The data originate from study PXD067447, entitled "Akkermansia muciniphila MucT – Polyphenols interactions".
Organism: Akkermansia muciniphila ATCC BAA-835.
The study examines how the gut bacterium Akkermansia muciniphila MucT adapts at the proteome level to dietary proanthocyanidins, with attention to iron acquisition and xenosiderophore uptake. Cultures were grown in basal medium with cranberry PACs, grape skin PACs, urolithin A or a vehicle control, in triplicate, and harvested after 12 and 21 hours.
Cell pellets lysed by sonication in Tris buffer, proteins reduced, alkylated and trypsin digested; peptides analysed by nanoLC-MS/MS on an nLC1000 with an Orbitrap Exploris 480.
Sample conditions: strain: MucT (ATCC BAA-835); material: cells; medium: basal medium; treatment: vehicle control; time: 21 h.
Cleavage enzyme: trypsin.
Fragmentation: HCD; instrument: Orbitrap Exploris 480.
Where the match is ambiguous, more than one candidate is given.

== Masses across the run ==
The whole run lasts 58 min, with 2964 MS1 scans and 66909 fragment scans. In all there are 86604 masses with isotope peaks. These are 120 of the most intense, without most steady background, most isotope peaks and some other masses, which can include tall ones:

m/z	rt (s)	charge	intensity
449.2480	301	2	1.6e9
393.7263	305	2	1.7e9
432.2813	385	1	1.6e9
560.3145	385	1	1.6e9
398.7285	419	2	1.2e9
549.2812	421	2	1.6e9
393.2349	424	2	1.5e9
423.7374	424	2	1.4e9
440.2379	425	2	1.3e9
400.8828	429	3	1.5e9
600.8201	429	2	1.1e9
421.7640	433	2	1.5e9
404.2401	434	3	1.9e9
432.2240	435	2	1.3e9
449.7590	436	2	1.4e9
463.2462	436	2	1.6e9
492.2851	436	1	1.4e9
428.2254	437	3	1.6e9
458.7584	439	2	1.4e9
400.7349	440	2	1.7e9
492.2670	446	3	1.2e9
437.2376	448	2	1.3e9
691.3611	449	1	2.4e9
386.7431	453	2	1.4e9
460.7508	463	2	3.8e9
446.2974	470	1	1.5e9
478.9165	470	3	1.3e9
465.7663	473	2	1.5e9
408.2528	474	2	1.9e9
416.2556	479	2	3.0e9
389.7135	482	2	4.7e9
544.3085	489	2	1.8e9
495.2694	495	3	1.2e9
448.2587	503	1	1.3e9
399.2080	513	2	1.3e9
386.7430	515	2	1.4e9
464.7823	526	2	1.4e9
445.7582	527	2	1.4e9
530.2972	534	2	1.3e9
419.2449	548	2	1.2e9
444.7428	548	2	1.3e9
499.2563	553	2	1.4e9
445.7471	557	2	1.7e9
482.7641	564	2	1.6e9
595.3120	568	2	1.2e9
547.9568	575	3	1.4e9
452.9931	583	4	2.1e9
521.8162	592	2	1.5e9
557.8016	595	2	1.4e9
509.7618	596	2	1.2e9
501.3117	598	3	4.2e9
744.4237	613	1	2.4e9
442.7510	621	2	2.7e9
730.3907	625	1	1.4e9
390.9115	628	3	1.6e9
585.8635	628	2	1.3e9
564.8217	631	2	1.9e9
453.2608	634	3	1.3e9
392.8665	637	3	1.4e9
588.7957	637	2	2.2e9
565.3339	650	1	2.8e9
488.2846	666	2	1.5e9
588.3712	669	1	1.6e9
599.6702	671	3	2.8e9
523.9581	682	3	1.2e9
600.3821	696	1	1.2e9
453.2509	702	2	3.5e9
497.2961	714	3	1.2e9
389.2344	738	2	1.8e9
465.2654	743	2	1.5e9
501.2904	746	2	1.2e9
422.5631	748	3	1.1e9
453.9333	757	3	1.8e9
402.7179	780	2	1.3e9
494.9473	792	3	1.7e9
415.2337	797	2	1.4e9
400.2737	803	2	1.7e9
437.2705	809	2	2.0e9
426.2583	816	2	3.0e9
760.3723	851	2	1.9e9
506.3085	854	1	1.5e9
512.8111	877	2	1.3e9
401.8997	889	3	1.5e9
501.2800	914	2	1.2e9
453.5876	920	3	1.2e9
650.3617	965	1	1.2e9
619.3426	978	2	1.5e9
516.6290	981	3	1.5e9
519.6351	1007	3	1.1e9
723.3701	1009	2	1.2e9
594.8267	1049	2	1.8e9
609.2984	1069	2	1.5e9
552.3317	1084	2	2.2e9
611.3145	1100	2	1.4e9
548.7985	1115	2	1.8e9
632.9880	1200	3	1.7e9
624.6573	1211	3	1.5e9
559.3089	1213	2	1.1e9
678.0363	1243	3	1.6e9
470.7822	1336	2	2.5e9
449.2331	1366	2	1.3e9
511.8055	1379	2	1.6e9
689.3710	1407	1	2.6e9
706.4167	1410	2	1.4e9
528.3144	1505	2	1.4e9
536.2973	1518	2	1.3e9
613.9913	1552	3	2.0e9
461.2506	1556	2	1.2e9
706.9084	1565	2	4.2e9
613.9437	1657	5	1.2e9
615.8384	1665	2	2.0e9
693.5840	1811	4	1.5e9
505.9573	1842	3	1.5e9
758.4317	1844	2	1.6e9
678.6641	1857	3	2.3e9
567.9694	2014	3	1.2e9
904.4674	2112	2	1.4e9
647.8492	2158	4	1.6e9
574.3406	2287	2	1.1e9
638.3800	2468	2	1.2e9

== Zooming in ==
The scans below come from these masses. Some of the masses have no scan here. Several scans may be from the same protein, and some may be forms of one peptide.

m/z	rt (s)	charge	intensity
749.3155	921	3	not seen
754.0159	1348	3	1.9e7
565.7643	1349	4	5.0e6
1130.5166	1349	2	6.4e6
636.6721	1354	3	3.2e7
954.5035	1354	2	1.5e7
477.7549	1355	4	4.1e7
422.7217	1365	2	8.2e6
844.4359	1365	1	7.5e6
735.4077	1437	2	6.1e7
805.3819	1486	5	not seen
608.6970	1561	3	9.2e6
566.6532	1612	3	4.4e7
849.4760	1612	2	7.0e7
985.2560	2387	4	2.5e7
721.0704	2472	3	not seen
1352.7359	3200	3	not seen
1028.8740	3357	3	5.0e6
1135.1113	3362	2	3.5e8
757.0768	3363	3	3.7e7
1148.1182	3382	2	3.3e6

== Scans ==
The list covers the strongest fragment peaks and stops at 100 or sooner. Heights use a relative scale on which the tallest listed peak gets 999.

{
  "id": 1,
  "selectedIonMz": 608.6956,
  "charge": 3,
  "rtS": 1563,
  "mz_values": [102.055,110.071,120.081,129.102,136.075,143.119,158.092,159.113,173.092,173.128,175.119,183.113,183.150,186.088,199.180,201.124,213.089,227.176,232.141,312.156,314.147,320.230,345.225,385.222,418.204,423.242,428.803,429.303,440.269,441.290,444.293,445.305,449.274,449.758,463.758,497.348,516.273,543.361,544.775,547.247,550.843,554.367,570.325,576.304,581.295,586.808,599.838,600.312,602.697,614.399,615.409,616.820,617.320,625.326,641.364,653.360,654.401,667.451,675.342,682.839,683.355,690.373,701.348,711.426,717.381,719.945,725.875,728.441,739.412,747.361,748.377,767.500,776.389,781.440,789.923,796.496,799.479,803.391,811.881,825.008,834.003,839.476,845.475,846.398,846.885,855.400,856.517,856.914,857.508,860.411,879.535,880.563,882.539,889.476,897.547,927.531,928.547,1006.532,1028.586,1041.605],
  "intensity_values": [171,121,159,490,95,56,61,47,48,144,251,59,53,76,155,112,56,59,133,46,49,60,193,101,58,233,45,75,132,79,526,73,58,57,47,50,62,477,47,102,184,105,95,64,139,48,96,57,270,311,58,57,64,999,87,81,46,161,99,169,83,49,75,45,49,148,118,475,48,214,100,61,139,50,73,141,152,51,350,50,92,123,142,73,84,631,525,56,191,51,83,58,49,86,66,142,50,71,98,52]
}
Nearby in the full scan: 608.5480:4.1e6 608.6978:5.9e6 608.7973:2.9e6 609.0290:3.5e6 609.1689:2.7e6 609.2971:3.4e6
Peak identities:
175.119	y1
232.141	y2
345.225	y3
444.293	y4
543.361	y5
614.399	y6
728.441	y7
799.479	y8
927.531	y10
1028.586	y11
227.176	b2
497.348	b5
554.367	b6
667.451	b7
796.496	b8
897.547	b9
449.274	b9^2
641.364	b14^2
158.092	y1-NH3
839.476	y9-NH3
879.535	b9-H2O
440.269	b9-H2O^2
199.180	a2
602.697	p-H2O^3
314.147	internal AGAN
102.055	imm E
Sequence: LLKAAGIETAGANAVVIGR, high
Protein: Bifunctional protein FolD (folD, B2UM17)

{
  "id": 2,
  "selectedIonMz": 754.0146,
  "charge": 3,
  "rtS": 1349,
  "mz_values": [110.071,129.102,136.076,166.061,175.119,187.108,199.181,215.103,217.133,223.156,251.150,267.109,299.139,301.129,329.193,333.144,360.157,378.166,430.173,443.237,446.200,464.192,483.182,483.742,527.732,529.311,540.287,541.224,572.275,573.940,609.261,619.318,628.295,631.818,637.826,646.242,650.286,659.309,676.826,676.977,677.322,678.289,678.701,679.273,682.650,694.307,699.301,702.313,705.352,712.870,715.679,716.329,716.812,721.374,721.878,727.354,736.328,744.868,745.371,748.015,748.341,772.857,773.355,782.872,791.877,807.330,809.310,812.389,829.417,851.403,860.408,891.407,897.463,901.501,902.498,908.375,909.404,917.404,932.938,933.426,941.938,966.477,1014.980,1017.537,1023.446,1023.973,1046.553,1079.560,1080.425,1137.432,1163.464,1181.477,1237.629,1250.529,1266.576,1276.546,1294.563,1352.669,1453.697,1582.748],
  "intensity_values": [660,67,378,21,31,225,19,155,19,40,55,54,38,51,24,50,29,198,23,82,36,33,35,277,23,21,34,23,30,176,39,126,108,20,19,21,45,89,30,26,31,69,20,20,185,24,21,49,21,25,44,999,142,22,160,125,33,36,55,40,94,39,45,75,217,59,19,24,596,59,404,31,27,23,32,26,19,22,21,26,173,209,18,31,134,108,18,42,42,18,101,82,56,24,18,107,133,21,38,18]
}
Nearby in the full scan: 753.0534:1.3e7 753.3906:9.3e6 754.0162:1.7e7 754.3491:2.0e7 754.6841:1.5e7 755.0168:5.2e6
Peak identities:
175.119	y1
329.193	y3
443.237	y4
572.275	y5
659.309	y6
716.329	y7
829.417	y8
966.477	y9
483.742	y9^2
1079.560	y10
540.287	y10^2
1237.629	y12
619.318	y12^2
676.826	y13^2
1453.697	y14
727.354	y14^2
1582.748	y15
791.877	y15^2
860.408	y16^2
941.938	y17^2
628.295	y17^3
682.650	y18^3
215.103	b2
378.166	b3
678.289	b5
807.330	b6
908.375	b7
1080.425	b9
1181.477	b10
1294.563	b11
772.857	b13^2
909.404	b16^2
699.301	y7-NH3
812.389	y8-NH3
782.872	y15-H2O^2
851.403	y16-H2O^2
932.938	y17-H2O^2
933.426	y17-NH3^2
360.157	b3-H2O
1163.464	b10-H2O
1276.546	b11-H2O
187.108	a2
748.015	p-H2O^3
748.341	p-NH3^3
223.156	internal LH-CO
251.150	internal LH
267.109	internal HE
301.129	internal YH
430.173	internal YHE
464.192	internal YYH
483.182	internal HETD
110.071	imm H
136.076	imm Y
677.322	y13^2+i
773.355	b13^2+i
Sequence: DVYYHETDGTLHLGSENGPR, high
Protein: Ig protease IdeS domain-containing protein (Amuc_0646, B2UPK6)

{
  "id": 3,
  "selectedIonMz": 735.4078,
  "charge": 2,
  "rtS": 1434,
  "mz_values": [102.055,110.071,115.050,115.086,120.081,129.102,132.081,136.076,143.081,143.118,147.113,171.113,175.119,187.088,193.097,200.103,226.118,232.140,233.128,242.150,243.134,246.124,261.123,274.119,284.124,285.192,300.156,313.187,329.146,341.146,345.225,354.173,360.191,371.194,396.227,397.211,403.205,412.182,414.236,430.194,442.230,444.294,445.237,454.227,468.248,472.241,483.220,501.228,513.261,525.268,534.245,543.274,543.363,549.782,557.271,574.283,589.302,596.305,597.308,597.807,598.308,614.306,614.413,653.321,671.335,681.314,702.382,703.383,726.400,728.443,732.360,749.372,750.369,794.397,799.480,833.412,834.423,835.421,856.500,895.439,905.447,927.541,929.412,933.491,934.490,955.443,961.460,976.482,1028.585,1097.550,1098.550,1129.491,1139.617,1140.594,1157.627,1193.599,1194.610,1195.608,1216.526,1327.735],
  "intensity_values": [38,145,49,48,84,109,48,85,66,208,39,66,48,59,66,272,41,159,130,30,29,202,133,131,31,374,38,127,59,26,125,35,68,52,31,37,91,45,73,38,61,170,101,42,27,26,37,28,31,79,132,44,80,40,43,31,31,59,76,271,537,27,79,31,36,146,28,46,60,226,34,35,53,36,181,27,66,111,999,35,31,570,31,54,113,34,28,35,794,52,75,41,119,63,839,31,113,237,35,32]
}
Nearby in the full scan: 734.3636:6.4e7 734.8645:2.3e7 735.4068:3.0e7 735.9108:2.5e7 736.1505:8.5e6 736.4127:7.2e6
Relative to scan 1, the neutral mass is about 354.26 Da lighter. Recurring here: that scan's y2, y3, y4, y5, y7, y8, y10 and y11. Shifted by that mass: scan 1's b5 to 143.081 (b2 here), b6 to 200.103 (b3 here), b7 to 313.187 (b4 here), b8 to 442.230 (b5 here), b9 to 543.274 (b6 here).
Peak identities:
175.119	y1
232.140	y2
345.225	y3
444.294	y4
543.363	y5
728.443	y7
799.480	y8
856.500	y9
927.541	y10
1028.585	y11
1157.627	y12
1327.735	y14
143.081	b2
200.103	b3
313.187	b4
442.230	b5
543.274	b6
671.335	b8
1139.617	y12-H2O
1140.594	y12-NH3
525.268	b6-H2O
596.305	b7-H2O
653.321	b8-H2O
115.086	a2
285.192	a4
414.236	a5
726.400	p-H2O^2
143.118	internal GI-CO
171.113	internal GI
242.150	internal AGI
243.134	internal IE
300.156	internal GIE
371.194	internal AGIE
102.055	imm E
Sequence: AAGIETAGANAVVIGR, high
Protein: Bifunctional protein FolD (folD, B2UM17)
Looks chimeric with: RMPQTGEEAESPQKGDSWQHKGDTVTLFMNGGR/5 at m/z 735.75, with y4 403.205, b4 513.261, y5 534.245, b5 614.306, y6 681.314, y7 794.397, b8 929.412, b10 1129.491, b11 1216.526

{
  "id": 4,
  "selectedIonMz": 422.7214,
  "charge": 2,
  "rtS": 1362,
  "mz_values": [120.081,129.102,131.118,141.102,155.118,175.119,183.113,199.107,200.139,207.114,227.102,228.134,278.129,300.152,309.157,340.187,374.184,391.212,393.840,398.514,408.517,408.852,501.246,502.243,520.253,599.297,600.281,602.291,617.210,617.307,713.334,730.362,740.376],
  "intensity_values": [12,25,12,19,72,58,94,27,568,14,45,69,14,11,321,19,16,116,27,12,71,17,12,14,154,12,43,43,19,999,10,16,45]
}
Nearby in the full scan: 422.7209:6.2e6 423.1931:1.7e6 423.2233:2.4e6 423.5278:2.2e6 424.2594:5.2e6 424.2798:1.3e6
Peak identities:
175.119	y1
278.129	y2
391.212	y3
520.253	y4
617.307	y5
309.157	y5^2
228.134	b2
374.184	y3-NH3
502.243	y4-H2O
599.297	y5-H2O
600.281	y5-NH3
300.152	y5-H2O^2
200.139	a2
199.107	internal PE-CO
227.102	internal PE
340.187	internal LPE
Sequence: NLPELCR, high
Protein: Bifunctional protein FolD (folD, B2UM17)

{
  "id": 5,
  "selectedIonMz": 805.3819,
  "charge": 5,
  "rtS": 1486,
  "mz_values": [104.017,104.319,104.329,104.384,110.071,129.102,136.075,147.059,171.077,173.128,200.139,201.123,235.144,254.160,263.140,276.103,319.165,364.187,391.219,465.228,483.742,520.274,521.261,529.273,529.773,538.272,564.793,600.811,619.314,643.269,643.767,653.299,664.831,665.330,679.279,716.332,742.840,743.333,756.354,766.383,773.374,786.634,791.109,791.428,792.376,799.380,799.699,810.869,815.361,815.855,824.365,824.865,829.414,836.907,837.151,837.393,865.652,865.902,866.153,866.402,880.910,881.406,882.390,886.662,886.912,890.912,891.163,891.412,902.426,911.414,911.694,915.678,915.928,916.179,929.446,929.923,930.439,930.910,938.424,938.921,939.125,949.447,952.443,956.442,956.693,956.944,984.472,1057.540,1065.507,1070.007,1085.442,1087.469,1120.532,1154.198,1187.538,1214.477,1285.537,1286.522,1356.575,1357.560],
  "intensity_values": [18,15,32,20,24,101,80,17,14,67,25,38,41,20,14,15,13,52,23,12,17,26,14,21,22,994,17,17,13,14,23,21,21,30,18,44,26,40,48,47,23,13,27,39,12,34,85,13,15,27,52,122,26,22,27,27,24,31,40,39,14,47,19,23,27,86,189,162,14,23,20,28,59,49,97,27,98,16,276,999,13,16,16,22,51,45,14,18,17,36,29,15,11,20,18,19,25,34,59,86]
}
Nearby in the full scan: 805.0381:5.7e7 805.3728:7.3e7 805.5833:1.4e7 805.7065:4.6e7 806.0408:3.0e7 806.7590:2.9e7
Compared with scan 2, the neutral mass is about 1762.85 Da heavier. The peaks in common include that scan's y7, y8, y9^2 and y12^2.
Peak identities:
716.332	y7
829.414	y8
483.742	y9^2
619.314	y12^2
929.446	y24^3
1187.538	y32^3
201.123	b2
364.187	b3
1065.507	b28^3
254.160	y2-H2O
949.447	y9-NH3
173.128	a2
110.071	imm H
136.075	imm Y
Sequence: SLYVTDSDNGQGLEKRDVYYHETDGTLHLGSENGPR, low
Protein: Ig protease IdeS domain-containing protein (Amuc_0646, B2UPK6), if the peptide is right

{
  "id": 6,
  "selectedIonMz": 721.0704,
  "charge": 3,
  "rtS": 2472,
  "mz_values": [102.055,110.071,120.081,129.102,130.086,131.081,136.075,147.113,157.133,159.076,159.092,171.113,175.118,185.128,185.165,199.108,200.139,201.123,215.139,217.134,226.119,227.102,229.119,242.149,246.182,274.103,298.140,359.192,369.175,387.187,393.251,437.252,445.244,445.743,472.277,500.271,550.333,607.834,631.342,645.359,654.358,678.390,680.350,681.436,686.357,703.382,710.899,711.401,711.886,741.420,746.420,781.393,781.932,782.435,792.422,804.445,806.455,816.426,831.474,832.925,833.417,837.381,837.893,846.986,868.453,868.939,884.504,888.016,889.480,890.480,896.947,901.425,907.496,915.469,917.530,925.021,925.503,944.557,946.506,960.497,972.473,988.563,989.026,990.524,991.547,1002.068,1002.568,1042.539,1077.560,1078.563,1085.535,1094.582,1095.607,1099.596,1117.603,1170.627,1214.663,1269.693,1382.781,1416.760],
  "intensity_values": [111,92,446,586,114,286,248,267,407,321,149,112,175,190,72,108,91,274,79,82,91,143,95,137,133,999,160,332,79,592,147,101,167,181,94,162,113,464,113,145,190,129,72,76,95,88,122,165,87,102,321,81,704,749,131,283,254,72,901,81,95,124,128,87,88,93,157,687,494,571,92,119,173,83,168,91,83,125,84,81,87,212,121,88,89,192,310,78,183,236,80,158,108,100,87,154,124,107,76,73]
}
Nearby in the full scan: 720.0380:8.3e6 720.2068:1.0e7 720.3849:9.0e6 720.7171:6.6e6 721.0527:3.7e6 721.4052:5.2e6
Peak identities:
147.113	y1
246.182	y2
393.251	y3
1094.582	y10
654.358	y12^2
710.899	y13^2
746.420	y14^2
781.932	y15^2
831.474	y16^2
888.016	y17^2
944.557	y18^2
1002.068	y19^2
159.076	b2
274.103	b3
387.187	b4
500.271	b5
741.420	b8
1382.781	b14
129.102	y1-H2O
130.086	y1-NH3
1077.560	y10-NH3
645.359	y12-H2O^2
369.175	b4-H2O
131.081	a2
359.192	a4
472.277	a5
242.149	internal VAA
120.081	imm F
711.401	y13^2+i
782.435	y15^2+i
1002.568	y19^2+i
1078.563	y10-NH3+i
Sequence: SADIIVAAIGRPAFVTADFVK, high
Protein: Bifunctional protein FolD (folD, B2UM17)
Looks chimeric with: AIDTLKLEGDEATGAQIVYR/3 at m/z 721.71, with y1 175.118, b2 185.128, y3 437.252, y4 550.333, y5 678.390, y7 806.455, b8 884.504, y8 907.496

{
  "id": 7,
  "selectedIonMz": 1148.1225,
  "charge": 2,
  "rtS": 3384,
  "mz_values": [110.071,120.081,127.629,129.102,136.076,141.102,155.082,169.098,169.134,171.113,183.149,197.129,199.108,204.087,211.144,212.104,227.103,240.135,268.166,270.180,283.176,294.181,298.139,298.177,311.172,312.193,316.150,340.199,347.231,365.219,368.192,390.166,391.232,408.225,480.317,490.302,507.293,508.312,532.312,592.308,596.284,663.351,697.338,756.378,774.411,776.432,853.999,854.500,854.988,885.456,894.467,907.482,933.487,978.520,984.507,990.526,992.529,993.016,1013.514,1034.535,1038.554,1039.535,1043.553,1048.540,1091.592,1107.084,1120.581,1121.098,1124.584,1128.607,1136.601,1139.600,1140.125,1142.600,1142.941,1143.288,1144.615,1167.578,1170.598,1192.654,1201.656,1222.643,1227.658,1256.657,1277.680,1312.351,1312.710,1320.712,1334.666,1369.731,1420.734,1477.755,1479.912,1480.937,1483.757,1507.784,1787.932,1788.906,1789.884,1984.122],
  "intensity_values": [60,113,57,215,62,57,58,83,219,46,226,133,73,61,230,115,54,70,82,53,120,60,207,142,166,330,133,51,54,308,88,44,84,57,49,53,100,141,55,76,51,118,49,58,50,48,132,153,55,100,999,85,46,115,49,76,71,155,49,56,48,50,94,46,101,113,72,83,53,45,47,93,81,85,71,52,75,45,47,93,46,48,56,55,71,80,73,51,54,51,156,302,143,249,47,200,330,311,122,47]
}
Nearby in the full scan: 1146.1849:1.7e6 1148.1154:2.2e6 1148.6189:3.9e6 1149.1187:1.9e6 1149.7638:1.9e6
Peak identities:
347.231	y3
532.312	y5
663.351	y6
776.432	y7
907.482	y8
978.520	y9
1091.592	y10
1192.654	y11
1420.734	y13
1477.755	y14
1787.932	y18
894.467	y18^2
992.529	y20^2
211.144	b2
312.193	b3
508.312	b5
129.102	y1-H2O
885.456	y18-H2O^2
1034.535	y21-NH3^2
294.181	b3-H2O
391.232	b4-H2O
490.302	b5-H2O
183.149	a2
480.317	a5
1139.600	p-NH3^2
212.104	internal PGG
298.177	internal TPV
311.172	internal VPGG
368.192	internal PGGVG
408.225	internal PVPGG
507.293	internal PVPGGV
Sequence: (+26.02)-AITPVPGGVGPMTIAMLMANTVK, fairly high
Protein: Bifunctional protein FolD (folD, B2UM17)

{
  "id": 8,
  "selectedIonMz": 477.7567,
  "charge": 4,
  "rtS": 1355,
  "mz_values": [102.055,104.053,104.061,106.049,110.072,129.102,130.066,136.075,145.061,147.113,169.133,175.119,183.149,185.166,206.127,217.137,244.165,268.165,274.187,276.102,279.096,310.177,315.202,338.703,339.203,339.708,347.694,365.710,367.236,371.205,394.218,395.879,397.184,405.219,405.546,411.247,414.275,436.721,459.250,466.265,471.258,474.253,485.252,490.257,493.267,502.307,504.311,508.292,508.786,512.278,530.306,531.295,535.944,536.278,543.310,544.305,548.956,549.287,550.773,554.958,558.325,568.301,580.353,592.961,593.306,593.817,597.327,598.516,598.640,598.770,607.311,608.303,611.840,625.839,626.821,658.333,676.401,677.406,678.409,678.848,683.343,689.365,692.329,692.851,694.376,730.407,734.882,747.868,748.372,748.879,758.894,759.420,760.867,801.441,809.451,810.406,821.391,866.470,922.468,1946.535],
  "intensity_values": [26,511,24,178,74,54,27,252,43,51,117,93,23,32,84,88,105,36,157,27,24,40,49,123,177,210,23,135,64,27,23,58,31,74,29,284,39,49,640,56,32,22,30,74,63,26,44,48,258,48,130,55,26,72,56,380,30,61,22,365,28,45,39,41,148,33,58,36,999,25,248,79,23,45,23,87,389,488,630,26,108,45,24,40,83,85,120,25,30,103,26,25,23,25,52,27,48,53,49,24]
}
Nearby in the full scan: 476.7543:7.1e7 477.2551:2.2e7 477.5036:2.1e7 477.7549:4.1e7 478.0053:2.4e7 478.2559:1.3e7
Peak identities:
147.113	y1
244.165	y2
315.202	y3
414.275	y4
543.310	y5
658.333	y6
821.391	y7
268.165	b7^3
459.250	b8^2
508.786	b9^2
544.305	b10^2
625.839	b11^2
683.343	b12^2
747.868	b13^2
129.102	y1-H2O
102.055	imm E
136.075	imm Y
748.372	b13^2+i
Sequence: RGYRIVGDVAYDEVAPK, high
Protein: Bifunctional protein FolD (folD, B2UM17)

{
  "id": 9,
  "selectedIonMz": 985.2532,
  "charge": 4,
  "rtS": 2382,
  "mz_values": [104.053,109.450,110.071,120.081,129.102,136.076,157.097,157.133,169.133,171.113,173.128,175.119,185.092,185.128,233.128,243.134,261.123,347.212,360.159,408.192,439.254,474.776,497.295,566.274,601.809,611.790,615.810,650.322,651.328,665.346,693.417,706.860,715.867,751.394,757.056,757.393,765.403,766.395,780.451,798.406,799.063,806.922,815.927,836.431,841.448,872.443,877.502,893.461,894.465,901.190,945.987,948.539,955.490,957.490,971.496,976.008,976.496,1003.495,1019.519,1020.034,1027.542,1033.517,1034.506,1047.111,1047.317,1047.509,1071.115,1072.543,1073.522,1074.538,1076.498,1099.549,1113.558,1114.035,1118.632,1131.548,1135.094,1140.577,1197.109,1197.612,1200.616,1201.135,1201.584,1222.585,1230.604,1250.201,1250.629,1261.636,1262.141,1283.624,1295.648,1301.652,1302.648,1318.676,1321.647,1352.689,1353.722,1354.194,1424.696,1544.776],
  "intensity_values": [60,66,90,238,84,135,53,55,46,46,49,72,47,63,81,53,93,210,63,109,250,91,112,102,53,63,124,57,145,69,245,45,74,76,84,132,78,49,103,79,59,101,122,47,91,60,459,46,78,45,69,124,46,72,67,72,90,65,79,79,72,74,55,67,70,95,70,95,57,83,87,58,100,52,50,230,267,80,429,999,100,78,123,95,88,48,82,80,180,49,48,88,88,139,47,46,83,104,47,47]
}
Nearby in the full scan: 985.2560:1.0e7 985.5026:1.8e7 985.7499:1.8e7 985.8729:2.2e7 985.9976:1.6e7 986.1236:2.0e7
Peak identities: none
Sequence: no confident match

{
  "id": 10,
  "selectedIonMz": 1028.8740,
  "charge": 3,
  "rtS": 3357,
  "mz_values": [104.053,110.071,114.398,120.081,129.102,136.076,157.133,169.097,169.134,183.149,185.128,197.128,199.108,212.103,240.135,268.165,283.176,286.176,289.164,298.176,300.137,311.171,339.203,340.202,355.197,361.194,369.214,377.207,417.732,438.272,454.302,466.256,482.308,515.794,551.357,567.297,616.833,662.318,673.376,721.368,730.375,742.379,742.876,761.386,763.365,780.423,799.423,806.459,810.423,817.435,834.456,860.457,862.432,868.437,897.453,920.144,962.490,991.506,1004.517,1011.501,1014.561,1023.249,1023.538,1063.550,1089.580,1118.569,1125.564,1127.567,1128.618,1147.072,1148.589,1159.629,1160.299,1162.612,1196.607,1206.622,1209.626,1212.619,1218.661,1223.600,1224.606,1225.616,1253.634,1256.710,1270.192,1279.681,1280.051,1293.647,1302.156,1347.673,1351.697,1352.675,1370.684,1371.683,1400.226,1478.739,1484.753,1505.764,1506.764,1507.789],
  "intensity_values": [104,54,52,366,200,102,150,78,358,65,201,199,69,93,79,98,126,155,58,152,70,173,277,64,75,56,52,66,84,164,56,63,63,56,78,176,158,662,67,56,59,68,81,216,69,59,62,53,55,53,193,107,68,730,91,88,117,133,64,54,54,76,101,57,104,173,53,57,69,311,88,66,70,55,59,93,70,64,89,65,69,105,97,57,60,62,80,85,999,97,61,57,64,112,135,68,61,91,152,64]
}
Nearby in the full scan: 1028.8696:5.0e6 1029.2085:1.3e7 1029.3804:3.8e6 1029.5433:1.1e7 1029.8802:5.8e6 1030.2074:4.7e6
Peak identities:
763.365	y7
962.490	y9
1162.612	y11
1347.673	y13
1478.739	y14
897.453	y17^2
1004.517	y19^2
1118.569	y21^2
1147.072	y22^2
1196.607	y23^2
1253.634	y25^2
1302.156	y26^2
1351.697	y27^2
1400.226	y28^2
185.128	b2
286.176	b3
482.308	b5
1293.647	y26-NH3^2
268.165	b3-H2O
157.133	a2
454.302	a5
212.103	internal PGG
298.176	internal TPV
311.171	internal VPGG
104.053	imm M
Sequence: AITPVPGGVGPMTIAMLMANTVKACRQQTGA, fairly high
Protein: Bifunctional protein FolD (folD, B2UM17)

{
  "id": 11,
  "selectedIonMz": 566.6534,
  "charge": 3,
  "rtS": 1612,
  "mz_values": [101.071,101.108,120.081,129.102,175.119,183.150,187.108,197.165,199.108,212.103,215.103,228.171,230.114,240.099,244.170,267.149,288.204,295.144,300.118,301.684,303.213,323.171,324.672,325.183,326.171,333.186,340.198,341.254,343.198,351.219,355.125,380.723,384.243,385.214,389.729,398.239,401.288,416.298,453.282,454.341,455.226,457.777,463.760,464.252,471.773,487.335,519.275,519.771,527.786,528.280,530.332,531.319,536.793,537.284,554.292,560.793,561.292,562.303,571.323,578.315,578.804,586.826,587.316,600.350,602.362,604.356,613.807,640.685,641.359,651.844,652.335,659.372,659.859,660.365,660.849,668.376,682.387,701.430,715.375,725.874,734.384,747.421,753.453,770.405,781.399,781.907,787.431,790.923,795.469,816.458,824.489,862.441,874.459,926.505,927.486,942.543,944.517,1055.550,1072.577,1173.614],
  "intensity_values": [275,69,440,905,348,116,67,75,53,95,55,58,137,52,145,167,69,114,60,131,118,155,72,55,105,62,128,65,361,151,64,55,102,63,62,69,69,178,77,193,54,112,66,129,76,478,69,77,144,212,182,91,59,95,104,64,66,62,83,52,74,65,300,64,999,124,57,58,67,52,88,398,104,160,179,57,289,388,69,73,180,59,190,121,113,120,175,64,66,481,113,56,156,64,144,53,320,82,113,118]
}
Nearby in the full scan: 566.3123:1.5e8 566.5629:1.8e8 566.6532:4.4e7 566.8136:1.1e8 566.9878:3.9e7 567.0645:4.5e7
Peak identities:
175.119	y1
288.204	y2
401.288	y3
530.332	y4
659.372	y5
787.431	y6
874.459	y7
341.254	b3
454.341	b4
753.453	b7
824.489	b8
641.359	y5-H2O
770.405	y6-NH3
385.214	y6-H2O^2
927.486	y8-H2O
464.252	y8-H2O^2
613.807	y11-H2O^2
101.108	a1
101.071	imm Q
Sequence: KIVLPSDASQEELLR, high
Protein: Bifunctional protein FolD (folD, B2UM17)
Looks chimeric with: KVDPNKIFFTQQDVDALKR/4 at m/z 566.32, with b2 228.171, y2 303.213, b3 343.198, y3 416.298, y4 487.335, b5 554.292, y5 602.362, b6 682.387, y6 701.430, b7 795.469, y7 816.458, b8 942.543, y8 944.517, y9 1072.577

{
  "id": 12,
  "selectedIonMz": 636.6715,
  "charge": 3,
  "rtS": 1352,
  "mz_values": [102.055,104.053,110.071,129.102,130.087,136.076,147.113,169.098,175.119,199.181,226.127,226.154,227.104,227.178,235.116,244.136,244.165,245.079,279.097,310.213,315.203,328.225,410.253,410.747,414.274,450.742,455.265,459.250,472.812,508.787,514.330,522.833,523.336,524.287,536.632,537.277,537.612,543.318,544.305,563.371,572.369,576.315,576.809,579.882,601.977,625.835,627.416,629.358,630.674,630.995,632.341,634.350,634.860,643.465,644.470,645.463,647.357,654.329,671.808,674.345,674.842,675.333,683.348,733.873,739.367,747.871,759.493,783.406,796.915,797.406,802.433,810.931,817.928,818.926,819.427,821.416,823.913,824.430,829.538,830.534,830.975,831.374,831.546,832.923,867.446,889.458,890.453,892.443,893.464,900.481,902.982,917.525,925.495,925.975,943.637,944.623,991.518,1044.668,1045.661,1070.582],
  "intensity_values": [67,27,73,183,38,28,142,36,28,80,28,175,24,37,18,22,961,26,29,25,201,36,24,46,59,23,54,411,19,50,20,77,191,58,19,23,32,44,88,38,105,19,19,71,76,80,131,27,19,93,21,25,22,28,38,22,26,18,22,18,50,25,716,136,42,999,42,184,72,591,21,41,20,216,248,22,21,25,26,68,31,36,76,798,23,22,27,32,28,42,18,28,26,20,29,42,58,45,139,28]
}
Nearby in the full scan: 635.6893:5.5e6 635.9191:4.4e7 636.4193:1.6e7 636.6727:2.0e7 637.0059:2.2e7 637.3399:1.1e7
The same neutral mass as scan 8, in a different charge state and at about the same time. Shared peaks include that scan's b11^2, b12^2, b13^2, y1, y2, y3, y4 and y5.
Peak identities:
147.113	y1
244.165	y2
315.203	y3
414.274	y4
543.318	y5
821.416	y7
892.443	y8
991.518	y9
459.250	b8^2
508.787	b9^2
544.305	b10^2
625.835	b11^2
683.348	b12^2
747.871	b13^2
797.406	b14^2
832.923	b15^2
129.102	y1-H2O
130.087	y1-NH3
226.154	y2-H2O
867.446	y16-H2O^2
629.358	b5-NH3
900.481	b8-NH3
450.742	b8-NH3^2
1070.582	b10-NH3
674.345	b12-H2O^2
674.842	b12-NH3^2
739.367	b13-NH3^2
823.913	b15-H2O^2
630.674	p-H2O^3
630.995	p-NH3^3
169.098	internal AP
245.079	internal DE
279.097	internal YD
102.055	imm E
136.076	imm Y
Sequence: RGYRIVGDVAYDEVAPK, high
Protein: Bifunctional protein FolD (folD, B2UM17)

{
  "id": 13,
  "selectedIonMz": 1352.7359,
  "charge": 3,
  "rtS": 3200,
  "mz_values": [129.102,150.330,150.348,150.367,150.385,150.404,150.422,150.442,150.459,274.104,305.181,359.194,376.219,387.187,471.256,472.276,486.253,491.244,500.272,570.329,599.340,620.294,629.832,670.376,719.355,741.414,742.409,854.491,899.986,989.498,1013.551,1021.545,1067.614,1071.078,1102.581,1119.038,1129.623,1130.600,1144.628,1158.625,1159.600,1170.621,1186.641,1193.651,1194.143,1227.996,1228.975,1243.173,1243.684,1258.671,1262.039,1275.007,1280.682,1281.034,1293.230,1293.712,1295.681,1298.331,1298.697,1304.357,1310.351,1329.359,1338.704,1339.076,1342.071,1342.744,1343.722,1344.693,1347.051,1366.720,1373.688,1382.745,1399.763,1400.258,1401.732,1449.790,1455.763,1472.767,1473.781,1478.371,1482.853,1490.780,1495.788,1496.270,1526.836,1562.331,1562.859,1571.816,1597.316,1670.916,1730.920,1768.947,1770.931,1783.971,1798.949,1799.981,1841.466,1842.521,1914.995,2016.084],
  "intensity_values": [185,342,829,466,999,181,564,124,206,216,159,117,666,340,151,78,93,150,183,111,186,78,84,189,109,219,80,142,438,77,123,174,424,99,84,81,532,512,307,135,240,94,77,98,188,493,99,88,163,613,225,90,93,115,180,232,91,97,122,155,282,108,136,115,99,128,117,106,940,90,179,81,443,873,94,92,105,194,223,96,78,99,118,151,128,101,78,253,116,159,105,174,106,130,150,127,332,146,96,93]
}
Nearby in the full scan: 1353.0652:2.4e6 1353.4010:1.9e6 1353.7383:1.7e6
Relative to scan 6, the neutral mass is about 1895.00 Da heavier. Recurring here: scan 6's b3, b4, b5 and b8.
Peak identities:
305.181	y3
376.219	y4
491.244	y5
620.294	y6
719.355	y7
989.498	y9
1102.581	y10
1159.600	y11
1258.671	y12
629.832	y12^2
1373.688	y13
1472.767	y14
1571.816	y15
1670.916	y16
1798.949	y18
899.986	y18^2
1021.545	y20^2
1071.078	y21^2
1144.628	y22^2
274.104	b3
387.187	b4
500.272	b5
599.340	b6
670.376	b7
741.414	b8
854.491	b9
1067.614	b11
1768.947	b18
1129.623	b22^2
1193.651	b24^2
1243.173	b25^2
1399.763	b28^2
129.102	y1-H2O
359.194	y4-NH3
486.253	y9-H2O^2
1455.763	y14-NH3
472.276	a5
1347.051	p-NH3^3
1194.143	b24^2+i
1243.684	b25^2+i
1400.258	b28^2+i
1473.781	y14+i
Sequence: SADIIVAAIGRPAFVTADFVKDGAVVVDVGINRVEDASAK, high
Protein: Bifunctional protein FolD (folD, B2UM17)

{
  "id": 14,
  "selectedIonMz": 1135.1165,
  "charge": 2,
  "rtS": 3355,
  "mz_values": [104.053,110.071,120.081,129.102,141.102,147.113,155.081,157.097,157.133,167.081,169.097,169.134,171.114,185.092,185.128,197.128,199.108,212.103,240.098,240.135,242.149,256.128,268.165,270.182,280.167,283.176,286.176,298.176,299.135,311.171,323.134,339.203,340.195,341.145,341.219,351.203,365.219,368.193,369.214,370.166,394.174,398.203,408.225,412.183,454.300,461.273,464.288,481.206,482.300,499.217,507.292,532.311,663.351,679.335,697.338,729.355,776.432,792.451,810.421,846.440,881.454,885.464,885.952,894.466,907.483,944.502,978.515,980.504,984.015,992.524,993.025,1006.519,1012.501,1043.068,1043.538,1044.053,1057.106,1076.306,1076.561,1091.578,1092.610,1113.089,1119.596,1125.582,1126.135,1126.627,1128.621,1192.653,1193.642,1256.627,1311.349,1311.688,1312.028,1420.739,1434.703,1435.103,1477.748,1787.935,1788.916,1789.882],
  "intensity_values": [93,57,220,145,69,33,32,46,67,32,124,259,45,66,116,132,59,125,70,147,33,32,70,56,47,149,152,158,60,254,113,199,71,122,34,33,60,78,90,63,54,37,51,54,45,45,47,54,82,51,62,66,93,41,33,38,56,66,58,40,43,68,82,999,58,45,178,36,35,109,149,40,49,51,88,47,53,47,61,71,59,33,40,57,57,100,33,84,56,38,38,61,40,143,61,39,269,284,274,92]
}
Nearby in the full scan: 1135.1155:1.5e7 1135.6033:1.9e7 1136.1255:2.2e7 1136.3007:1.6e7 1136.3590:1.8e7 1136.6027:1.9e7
Compared with scan 7, this peptide measures about 26.01 Da lighter. Shared peaks include scan 7's y9, y10, y11, y13, y14, y18, y18^2 and y20^2. Shifted by that mass: scan 7's b2 to 185.128, b3 to 286.176, b5 to 482.300.
Peak identities:
147.113	y1
461.273	y4
532.311	y5
663.351	y6
776.432	y7
907.483	y8
978.515	y9
1091.578	y10
1192.653	y11
1420.739	y13
1477.748	y14
1787.935	y18
894.466	y18^2
992.524	y20^2
1043.068	y21^2
185.128	b2
286.176	b3
482.300	b5
792.451	b9
129.102	y1-H2O
885.464	y18-H2O^2
885.952	y18-NH3^2
984.015	y20-NH3^2
268.165	b3-H2O
365.219	b4-H2O
464.288	b5-H2O
157.133	a2
454.300	a5
212.103	internal PGG
280.167	internal TPV-H2O
298.176	internal TPV
311.171	internal VPGG
351.203	internal PVPG
368.193	internal PGGVG
408.225	internal PVPGG
507.292	internal PVPGGV
104.053	imm M
993.025	y20^2+i
Sequence: AITPVPGGVGPMTIAMLMANTVK, high
Protein: Bifunctional protein FolD (folD, B2UM17)

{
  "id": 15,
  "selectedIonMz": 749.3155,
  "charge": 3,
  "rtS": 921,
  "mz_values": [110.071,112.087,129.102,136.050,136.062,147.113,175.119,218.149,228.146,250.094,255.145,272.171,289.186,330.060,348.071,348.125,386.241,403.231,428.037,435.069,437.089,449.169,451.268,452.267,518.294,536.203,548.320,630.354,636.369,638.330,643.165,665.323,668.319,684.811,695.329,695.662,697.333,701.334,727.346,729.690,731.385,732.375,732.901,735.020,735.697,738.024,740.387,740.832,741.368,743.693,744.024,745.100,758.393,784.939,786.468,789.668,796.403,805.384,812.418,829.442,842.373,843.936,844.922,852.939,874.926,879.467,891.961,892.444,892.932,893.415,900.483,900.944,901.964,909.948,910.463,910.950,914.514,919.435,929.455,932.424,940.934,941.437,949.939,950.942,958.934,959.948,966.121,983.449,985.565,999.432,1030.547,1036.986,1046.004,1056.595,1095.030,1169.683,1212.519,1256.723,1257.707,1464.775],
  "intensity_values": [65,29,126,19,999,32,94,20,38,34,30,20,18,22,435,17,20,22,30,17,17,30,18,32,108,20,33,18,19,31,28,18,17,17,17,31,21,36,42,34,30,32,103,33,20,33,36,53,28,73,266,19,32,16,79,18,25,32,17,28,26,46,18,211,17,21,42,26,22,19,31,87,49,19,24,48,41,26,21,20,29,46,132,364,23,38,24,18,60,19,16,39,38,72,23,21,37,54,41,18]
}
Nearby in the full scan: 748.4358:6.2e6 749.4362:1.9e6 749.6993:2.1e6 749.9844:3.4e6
Peak identities: none
Sequence: not identified

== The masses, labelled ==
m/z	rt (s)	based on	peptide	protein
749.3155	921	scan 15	unknown	-
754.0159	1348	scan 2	DVYYHETDGTLHLGSENGPR	Ig protease IdeS domain-containing protein (B2UPK6)
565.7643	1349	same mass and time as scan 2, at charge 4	DVYYHETDGTLHLGSENGPR	Ig protease IdeS domain-containing protein (B2UPK6)
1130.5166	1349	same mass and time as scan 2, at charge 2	DVYYHETDGTLHLGSENGPR	Ig protease IdeS domain-containing protein (B2UPK6)
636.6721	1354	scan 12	RGYRIVGDVAYDEVAPK	folD
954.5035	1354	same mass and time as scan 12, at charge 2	RGYRIVGDVAYDEVAPK	folD
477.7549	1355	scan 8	RGYRIVGDVAYDEVAPK	folD
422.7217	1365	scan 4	NLPELCR	folD
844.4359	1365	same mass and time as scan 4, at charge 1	NLPELCR	folD
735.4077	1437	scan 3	AAGIETAGANAVVIGR	folD
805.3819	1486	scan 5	SLYVTDSDNGQGLEKRDVYYHETDGTLHLGSENGPR (uncertain)	Ig protease IdeS domain-containing protein (B2UPK6), if the peptide is right
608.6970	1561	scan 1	LLKAAGIETAGANAVVIGR	folD
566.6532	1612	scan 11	KIVLPSDASQEELLR	folD
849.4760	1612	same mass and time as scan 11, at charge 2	KIVLPSDASQEELLR	folD
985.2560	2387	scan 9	unknown	-
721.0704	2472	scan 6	SADIIVAAIGRPAFVTADFVK	folD
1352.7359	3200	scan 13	SADIIVAAIGRPAFVTADFVKDGAVVVDVGINRVEDASAK	folD
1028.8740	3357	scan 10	AITPVPGGVGPMTIAMLMANTVKACRQQTGA	folD
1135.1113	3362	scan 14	AITPVPGGVGPMTIAMLMANTVK	folD
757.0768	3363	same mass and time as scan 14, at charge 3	AITPVPGGVGPMTIAMLMANTVK	folD
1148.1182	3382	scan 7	(+26.02)-AITPVPGGVGPMTIAMLMANTVK	folD

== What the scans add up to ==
- Scans 1, 3, 4, 6, 7, 8, 10, 11, 12, 13 and 14: 9 peptides of Bifunctional protein FolD (folD, B2UM17). These scans cover residues 64-78, 147-165, 195-258 and 261-291 of its 291 residues.